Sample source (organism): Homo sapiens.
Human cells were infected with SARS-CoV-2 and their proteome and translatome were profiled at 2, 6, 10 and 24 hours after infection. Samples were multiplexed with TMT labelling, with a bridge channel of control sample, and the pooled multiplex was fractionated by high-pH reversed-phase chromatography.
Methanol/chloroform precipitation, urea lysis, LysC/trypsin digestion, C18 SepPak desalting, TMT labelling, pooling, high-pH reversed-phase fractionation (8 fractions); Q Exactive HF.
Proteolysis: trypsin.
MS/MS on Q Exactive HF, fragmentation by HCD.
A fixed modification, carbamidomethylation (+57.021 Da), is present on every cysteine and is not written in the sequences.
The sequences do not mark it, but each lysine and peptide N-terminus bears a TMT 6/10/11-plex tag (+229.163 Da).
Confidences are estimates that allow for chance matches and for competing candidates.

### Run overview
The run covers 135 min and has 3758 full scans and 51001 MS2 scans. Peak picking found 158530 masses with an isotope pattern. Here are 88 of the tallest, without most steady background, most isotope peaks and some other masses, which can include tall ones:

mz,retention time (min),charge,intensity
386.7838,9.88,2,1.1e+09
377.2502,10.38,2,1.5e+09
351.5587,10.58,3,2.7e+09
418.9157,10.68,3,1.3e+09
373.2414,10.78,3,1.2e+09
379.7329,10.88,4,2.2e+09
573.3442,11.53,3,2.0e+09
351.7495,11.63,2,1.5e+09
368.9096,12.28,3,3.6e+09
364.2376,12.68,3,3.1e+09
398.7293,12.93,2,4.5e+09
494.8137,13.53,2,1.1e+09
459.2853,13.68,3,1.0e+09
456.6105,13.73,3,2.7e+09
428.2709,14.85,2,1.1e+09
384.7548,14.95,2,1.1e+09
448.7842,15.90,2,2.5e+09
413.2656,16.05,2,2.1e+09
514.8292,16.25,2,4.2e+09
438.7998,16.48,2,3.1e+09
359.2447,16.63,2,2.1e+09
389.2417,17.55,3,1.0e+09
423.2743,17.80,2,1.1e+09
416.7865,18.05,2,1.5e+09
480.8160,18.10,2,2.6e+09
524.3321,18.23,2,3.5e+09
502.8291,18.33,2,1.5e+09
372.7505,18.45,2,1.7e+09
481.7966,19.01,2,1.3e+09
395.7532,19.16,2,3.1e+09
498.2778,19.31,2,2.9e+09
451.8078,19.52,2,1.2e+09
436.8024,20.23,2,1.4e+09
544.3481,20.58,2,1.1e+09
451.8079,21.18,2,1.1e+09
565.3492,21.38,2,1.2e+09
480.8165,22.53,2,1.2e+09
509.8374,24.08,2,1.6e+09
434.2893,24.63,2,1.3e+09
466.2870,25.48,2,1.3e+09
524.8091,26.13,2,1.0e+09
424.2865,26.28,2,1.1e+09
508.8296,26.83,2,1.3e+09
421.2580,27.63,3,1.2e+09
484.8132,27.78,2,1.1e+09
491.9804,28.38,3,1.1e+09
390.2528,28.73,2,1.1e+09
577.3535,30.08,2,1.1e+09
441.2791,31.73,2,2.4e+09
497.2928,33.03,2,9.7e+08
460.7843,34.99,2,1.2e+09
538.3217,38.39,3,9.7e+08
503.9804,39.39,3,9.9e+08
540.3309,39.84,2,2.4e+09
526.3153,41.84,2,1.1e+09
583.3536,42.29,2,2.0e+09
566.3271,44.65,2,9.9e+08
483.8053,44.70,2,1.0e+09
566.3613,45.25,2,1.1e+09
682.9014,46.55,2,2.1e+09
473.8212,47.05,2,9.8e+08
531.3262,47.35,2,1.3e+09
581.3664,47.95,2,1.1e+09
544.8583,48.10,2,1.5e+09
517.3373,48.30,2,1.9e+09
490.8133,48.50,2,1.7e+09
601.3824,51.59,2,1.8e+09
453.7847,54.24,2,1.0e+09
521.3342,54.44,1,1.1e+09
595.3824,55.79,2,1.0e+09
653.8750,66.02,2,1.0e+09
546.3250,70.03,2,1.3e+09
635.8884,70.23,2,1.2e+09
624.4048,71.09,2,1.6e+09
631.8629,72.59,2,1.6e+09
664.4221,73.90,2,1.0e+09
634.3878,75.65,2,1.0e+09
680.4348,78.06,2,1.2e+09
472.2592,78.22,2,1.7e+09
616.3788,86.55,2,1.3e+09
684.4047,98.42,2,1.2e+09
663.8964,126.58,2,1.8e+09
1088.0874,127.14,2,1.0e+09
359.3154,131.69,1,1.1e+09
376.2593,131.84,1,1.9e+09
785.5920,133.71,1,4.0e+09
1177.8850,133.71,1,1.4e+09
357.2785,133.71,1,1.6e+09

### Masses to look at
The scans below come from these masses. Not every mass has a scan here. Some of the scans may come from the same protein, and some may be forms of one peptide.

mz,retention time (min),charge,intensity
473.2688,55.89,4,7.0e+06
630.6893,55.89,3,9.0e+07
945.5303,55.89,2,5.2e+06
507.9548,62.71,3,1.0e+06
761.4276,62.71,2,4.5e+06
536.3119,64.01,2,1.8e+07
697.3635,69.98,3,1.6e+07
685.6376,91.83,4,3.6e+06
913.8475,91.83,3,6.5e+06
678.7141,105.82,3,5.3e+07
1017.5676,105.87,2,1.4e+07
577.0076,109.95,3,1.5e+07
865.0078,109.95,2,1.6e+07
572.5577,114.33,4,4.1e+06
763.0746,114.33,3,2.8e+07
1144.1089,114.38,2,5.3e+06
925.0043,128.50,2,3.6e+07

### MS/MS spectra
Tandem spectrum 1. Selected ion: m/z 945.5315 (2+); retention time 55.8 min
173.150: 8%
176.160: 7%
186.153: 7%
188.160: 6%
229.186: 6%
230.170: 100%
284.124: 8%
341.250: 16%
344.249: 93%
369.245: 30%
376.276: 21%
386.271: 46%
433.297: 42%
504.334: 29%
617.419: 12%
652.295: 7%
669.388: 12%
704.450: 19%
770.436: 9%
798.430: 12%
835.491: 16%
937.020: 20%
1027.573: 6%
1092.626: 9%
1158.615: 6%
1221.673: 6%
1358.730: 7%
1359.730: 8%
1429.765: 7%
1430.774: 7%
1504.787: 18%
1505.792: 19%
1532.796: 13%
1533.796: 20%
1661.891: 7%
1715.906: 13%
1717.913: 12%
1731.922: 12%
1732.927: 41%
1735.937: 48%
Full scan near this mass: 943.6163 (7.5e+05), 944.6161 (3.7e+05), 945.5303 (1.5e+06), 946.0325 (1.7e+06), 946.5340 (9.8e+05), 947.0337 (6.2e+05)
Assignments: 230.170 (tag ion), 284.124 (internal PGE), 376.276 (y1), 386.271 (b1), 433.297 (y2), 504.334 (y3), 617.419 (y4), 669.388 (b4), 704.450 (y5), 770.436 (a5), 798.430 (b5), 835.491 (y6), 937.020 (parent-17^2), 1092.626 (y9), 1221.673 (y10), 1504.787 (y13), 1505.792 (y13+i)
Top hit: RPGEEGTVMSLAGK, very strong, 99%

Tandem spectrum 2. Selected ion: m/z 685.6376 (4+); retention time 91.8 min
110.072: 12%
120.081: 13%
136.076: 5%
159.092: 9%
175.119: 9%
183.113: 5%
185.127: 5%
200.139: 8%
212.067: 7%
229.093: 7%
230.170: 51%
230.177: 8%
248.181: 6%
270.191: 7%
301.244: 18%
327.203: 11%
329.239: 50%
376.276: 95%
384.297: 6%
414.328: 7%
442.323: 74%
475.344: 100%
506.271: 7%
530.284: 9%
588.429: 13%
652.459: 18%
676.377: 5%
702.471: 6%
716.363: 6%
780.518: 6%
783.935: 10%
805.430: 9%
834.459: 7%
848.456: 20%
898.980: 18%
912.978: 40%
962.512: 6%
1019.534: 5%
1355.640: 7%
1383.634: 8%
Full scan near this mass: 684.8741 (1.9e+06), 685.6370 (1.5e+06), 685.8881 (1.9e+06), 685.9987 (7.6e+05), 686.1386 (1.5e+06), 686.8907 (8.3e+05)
Assignments: 229.093 (internal NN), 230.170 (tag ion), 270.191 (internal IR), 301.244 (a1), 327.203 (internal NLV), 329.239 (b1), 376.276 (y1), 414.328 (a2), 442.323 (b2), 475.344 (y2), 588.429 (y3), 652.459 (b4), 702.471 (y4), 780.518 (b5), 783.935 (b11^2), 848.456 (b12^2), 912.978 (b13^2), 962.512 (b14^2), 1019.534 (b15^2)
Top hit: VIPIQCNIRNEEEVNNLVK, very strong, 99%

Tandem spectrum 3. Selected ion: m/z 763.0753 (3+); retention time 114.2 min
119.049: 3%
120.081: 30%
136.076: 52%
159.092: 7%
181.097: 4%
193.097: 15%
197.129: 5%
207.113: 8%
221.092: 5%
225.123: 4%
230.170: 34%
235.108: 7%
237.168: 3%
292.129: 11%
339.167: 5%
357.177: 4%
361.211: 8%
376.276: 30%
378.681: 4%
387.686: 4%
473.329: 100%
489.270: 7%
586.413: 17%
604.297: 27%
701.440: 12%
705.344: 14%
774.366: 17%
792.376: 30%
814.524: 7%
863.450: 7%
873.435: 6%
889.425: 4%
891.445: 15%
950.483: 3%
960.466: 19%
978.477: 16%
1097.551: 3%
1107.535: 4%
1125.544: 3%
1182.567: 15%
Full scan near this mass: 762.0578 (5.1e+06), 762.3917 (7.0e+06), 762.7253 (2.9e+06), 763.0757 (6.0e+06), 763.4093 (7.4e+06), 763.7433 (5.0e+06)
Assignments: 120.081 (imm F), 136.076 (imm Y), 193.097 (internal GY-28), 207.113 (internal SF-28), 221.092 (internal GY), 230.170 (tag ion), 235.108 (internal SF), 237.168 (y2^2), 292.129 (internal YQ), 357.177 (internal QLD), 361.211 (b1), 376.276 (y1), 473.329 (y2), 489.270 (b2), 586.413 (y3), 604.297 (b3), 701.440 (y4), 705.344 (b4), 774.366 (b5-18), 792.376 (b5), 814.524 (y5), 863.450 (a6), 873.435 (b6-18), 891.445 (b6), 950.483 (a7), 960.466 (b7-18), 978.477 (b7), 1097.551 (a8), 1107.535 (b8-18), 1125.544 (b8), 1182.567 (b9)
Top hit: MQDTSVSFGYQLDLPK, very strong, 99%

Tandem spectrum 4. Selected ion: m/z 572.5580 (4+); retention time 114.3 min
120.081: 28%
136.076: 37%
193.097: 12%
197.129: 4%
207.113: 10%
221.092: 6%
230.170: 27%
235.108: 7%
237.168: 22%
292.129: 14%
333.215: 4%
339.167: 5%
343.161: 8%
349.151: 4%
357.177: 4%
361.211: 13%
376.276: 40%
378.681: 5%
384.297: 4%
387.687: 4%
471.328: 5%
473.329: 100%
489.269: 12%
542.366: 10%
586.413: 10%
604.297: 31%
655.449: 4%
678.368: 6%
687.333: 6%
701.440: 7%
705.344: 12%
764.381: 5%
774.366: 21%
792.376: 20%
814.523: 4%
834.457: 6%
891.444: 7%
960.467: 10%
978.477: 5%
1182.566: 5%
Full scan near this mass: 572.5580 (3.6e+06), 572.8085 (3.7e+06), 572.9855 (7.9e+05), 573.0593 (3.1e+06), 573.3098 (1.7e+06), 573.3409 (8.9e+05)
Same neutral mass as scan 3, at another charge and at about the same time. Recurring here: scan 3's b7, b9, y1, y2, y2^2, y3, y4 and y5.
Assignments: 120.081 (imm F), 136.076 (imm Y), 193.097 (internal GY-28), 207.113 (internal SF-28), 221.092 (internal GY), 230.170 (tag ion), 235.108 (internal SF), 237.168 (y2^2), 292.129 (internal YQ), 333.215 (a1), 349.151 (internal GYQ), 357.177 (internal QLD), 361.211 (b1), 376.276 (y1), 473.329 (y2), 489.269 (b2), 586.413 (y3), 604.297 (b3), 687.333 (b4-18), 701.440 (y4), 705.344 (b4), 764.381 (a5), 774.366 (b5-18), 792.376 (b5), 814.523 (y5), 891.444 (b6), 960.467 (b7-18), 978.477 (b7), 1182.566 (b9)
Top hit: MQDTSVSFGYQLDLPK, very strong, 99%

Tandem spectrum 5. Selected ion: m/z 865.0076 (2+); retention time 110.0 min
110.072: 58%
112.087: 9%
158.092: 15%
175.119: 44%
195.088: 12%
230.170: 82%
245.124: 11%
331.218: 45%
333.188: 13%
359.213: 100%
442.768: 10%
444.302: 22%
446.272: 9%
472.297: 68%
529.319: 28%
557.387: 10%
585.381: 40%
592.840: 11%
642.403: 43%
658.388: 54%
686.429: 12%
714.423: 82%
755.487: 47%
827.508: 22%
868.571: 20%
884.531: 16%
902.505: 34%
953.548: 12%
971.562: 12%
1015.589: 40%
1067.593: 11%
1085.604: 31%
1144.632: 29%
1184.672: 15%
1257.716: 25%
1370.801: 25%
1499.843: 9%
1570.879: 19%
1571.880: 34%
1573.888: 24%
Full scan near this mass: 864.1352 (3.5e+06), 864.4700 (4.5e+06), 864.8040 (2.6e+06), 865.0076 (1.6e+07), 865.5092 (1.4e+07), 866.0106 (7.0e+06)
Assignments: 112.087 (imm R-17), 158.092 (y1-17), 175.119 (y1), 230.170 (tag ion), 245.124 (y2-17), 331.218 (a1), 333.188 (y3), 359.213 (b1), 444.302 (a2), 446.272 (y4), 472.297 (b2), 557.387 (a3), 585.381 (b3), 686.429 (a4), 714.423 (b4), 827.508 (b5), 884.531 (b6), 902.505 (y9), 953.548 (b7-18), 971.562 (b7), 1015.589 (y10), 1067.593 (b8-18), 1085.604 (b8), 1144.632 (y11), 1184.672 (b9), 1257.716 (y12), 1370.801 (y13)
Top hit: ELLELGSNVVIASR, very strong, 99%

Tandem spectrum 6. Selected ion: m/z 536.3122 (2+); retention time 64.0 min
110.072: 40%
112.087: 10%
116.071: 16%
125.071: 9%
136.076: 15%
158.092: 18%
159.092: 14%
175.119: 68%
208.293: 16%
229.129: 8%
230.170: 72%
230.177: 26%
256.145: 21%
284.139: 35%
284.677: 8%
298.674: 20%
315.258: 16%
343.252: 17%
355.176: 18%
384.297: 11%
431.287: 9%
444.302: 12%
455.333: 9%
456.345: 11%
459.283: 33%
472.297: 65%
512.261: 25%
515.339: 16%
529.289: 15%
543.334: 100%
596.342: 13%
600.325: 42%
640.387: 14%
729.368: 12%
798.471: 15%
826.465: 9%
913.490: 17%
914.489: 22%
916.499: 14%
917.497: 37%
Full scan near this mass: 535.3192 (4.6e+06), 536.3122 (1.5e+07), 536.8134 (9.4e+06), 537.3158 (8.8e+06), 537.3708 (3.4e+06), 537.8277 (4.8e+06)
Assignments: 112.087 (imm R-17), 158.092 (y1-17), 159.092 (imm W), 175.119 (y1), 229.129 (y2-17), 230.170 (tag ion), 256.145 (internal PW-28), 284.139 (internal PW), 315.258 (a1), 343.252 (b1), 355.176 (internal APW), 444.302 (a2), 472.297 (b2), 512.261 (y4-17), 515.339 (a3), 529.289 (y4), 543.334 (b3), 600.325 (y5), 640.387 (b4), 729.368 (y6), 798.471 (a5), 826.465 (b5)
Top hit: IEAPWAR, very strong, 99%

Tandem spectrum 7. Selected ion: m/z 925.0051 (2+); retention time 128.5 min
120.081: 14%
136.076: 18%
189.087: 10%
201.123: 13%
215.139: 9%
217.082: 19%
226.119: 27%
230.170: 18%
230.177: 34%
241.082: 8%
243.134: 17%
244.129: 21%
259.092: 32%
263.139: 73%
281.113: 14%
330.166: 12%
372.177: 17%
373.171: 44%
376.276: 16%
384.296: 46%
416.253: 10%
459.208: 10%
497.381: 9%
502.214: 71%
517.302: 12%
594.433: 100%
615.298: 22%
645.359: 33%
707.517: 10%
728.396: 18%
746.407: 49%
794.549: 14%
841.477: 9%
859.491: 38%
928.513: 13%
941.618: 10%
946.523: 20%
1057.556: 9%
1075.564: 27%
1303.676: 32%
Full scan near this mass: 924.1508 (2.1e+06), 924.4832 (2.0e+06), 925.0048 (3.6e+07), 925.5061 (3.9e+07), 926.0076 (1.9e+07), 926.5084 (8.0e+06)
Assignments: 120.081 (imm F), 230.170 (tag ion), 263.139 (y2), 330.166 (internal LSE), 416.253 (b1), 517.302 (b2), 645.359 (b3), 728.396 (b4-18), 746.407 (b4), 841.477 (b5-18), 859.491 (b5), 928.513 (b6-18), 946.523 (b6), 1057.556 (b7-18), 1075.564 (b7), 1303.676 (b9)
Top hit: WTQTLSELDLAVPF, very strong, 99%

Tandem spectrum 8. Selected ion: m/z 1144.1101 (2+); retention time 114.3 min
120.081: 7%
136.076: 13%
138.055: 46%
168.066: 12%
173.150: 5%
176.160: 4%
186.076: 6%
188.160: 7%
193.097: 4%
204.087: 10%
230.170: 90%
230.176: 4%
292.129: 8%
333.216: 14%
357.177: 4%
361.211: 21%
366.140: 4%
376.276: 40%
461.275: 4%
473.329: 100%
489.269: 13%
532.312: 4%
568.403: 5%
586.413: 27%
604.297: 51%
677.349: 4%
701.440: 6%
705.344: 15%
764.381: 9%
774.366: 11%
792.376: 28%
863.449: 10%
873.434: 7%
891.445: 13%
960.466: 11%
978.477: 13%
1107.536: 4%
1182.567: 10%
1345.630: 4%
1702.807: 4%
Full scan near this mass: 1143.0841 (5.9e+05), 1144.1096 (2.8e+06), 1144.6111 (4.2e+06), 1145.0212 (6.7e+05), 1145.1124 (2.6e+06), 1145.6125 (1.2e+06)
Same neutral mass as scan 3, in a different charge state and at about the same time. Shared peaks include that scan's b5, b6, b7, b9, y1, y2, y3 and y4.
Assignments: 120.081 (imm F), 136.076 (imm Y), 230.170 (tag ion), 292.129 (internal YQ), 333.216 (a1), 357.177 (internal QLD), 361.211 (b1), 376.276 (y1), 461.275 (a2), 473.329 (y2), 489.269 (b2), 568.403 (y3-18), 586.413 (y3), 604.297 (b3), 677.349 (a4), 701.440 (y4), 705.344 (b4), 764.381 (a5), 774.366 (b5-18), 792.376 (b5), 863.449 (a6), 873.434 (b6-18), 891.445 (b6), 960.466 (b7-18), 978.477 (b7), 1107.536 (b8-18), 1182.567 (b9), 1345.630 (b10)
Top hit: MQDTSVSFGYQLDLPK, very strong, 99%

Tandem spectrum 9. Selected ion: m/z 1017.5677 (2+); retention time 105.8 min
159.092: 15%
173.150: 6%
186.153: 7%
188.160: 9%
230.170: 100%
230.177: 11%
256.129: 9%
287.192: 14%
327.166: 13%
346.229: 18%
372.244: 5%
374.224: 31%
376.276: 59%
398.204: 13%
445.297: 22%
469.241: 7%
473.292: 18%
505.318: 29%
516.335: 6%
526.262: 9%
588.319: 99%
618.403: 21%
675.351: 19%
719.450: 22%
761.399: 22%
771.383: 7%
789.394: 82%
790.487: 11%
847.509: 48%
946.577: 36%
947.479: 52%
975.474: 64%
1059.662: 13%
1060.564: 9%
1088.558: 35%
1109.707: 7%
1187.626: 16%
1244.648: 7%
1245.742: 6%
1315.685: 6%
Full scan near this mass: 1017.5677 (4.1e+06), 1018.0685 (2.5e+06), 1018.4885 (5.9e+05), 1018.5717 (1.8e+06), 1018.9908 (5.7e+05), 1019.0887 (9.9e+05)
Assignments: 159.092 (imm W), 230.170 (tag ion), 287.192 (b1), 346.229 (a2), 374.224 (b2), 376.276 (y1), 445.297 (a3), 473.292 (b3), 505.318 (y2), 588.319 (b4), 618.403 (y3), 675.351 (b5), 719.450 (y4), 761.399 (a6), 771.383 (b6-18), 789.394 (b6), 790.487 (y5), 847.509 (y6), 946.577 (y7), 947.479 (a7), 975.474 (b7), 1059.662 (y8), 1060.564 (a8), 1088.558 (b8), 1187.626 (b9), 1244.648 (b10), 1245.742 (y9), 1315.685 (b11)
Top hit: GSVDSNWIVGATLEK, very strong, 99%

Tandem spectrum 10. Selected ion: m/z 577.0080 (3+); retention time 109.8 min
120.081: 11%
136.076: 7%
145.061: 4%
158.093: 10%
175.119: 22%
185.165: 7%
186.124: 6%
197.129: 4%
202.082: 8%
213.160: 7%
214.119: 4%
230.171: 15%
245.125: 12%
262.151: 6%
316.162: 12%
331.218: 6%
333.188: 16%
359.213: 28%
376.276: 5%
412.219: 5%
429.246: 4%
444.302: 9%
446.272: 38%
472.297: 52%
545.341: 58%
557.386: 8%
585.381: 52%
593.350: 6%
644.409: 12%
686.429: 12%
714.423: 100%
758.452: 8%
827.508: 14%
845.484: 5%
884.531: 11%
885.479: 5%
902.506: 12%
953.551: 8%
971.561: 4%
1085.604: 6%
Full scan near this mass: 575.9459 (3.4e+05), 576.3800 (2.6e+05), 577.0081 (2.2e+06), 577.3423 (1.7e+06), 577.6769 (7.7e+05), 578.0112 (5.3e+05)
Same neutral mass as scan 5, in a different charge state and at about the same time. Recurring here: that scan's b5, b6, b7, b8, y1, y3, y4 and y9.
Assignments: 145.061 (internal GS), 158.093 (y1-17), 175.119 (y1), 185.165 (internal VI-28), 186.124 (internal NV-28), 202.082 (internal SN), 213.160 (internal VI), 214.119 (internal NV), 230.171 (tag ion), 245.125 (y2-17), 262.151 (y2), 316.162 (y3-17), 331.218 (a1), 333.188 (y3), 359.213 (b1), 429.246 (y4-17), 444.302 (a2), 446.272 (y4), 472.297 (b2), 545.341 (y5), 557.386 (a3), 585.381 (b3), 644.409 (y6), 686.429 (a4), 714.423 (b4), 758.452 (y7), 827.508 (b5), 845.484 (y8), 884.531 (b6), 885.479 (y9-17), 902.506 (y9), 953.551 (b7-18), 971.561 (b7), 1085.604 (b8)
Top hit: ELLELGSNVVIASR, very strong, 99%

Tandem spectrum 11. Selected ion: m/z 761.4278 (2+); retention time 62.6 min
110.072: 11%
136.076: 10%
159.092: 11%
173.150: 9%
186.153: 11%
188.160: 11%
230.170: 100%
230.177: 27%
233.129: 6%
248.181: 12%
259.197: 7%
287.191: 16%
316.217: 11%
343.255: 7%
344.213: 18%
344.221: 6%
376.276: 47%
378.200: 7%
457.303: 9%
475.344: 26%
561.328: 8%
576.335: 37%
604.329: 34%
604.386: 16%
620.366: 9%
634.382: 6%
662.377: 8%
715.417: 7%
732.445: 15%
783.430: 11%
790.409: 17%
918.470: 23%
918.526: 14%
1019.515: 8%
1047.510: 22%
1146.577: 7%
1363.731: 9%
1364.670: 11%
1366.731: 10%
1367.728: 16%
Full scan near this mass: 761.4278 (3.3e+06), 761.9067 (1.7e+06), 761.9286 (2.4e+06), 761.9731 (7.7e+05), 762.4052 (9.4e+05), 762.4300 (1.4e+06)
Assignments: 136.076 (imm Y), 159.092 (imm W), 230.170 (tag ion), 259.197 (a1), 287.191 (b1), 316.217 (a2), 344.213 (b2), 376.276 (y1), 475.344 (y2), 576.335 (a4), 604.329 (b4), 604.386 (y3), 715.417 (y4-17), 732.445 (y4), 790.409 (b5), 918.470 (b6), 918.526 (y5), 1019.515 (a7), 1047.510 (b7), 1146.577 (b8)
Top hit: GGPYWQEVK, very strong, 99%

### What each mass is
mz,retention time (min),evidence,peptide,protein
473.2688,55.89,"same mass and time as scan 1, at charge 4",RPGEEGTVMSLAGK,TOMM40
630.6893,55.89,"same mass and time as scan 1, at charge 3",RPGEEGTVMSLAGK,TOMM40
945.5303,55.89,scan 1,RPGEEGTVMSLAGK,TOMM40
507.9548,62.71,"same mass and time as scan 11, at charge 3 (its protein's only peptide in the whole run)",GGPYWQEVK,NDUFAF1 (rests on one peptide)
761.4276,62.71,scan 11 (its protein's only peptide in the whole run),GGPYWQEVK,NDUFAF1 (rests on one peptide)
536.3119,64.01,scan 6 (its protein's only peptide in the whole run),IEAPWAR,MRPL17 (rests on one peptide)
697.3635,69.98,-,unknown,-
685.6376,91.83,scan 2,VIPIQCNIRNEEEVNNLVK,PECR
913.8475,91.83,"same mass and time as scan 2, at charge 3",VIPIQCNIRNEEEVNNLVK,PECR
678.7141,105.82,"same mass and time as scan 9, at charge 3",GSVDSNWIVGATLEK,TOMM40
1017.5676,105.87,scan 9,GSVDSNWIVGATLEK,TOMM40
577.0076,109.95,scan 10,ELLELGSNVVIASR,PECR
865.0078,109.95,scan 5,ELLELGSNVVIASR,PECR
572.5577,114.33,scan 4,MQDTSVSFGYQLDLPK,TOMM40
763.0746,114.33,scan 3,MQDTSVSFGYQLDLPK,TOMM40
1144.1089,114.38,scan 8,MQDTSVSFGYQLDLPK,TOMM40
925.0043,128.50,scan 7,WTQTLSELDLAVPF,NUDC

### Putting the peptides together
- Scans 1, 3, 4, 8 and 9: 3 peptides of Mitochondrial import receptor subunit TOM40 homolog (TOMM40, O96008). These scans cover residues 240-253, 294-309 and 316-330 of its 361 residues.
- Scans 2, 5 and 10: 2 peptides of Peroxisomal trans-2-enoyl-CoA reductase (PECR, Q9BY49). These scans cover residues 37-50 and 74-92 of its 303 residues.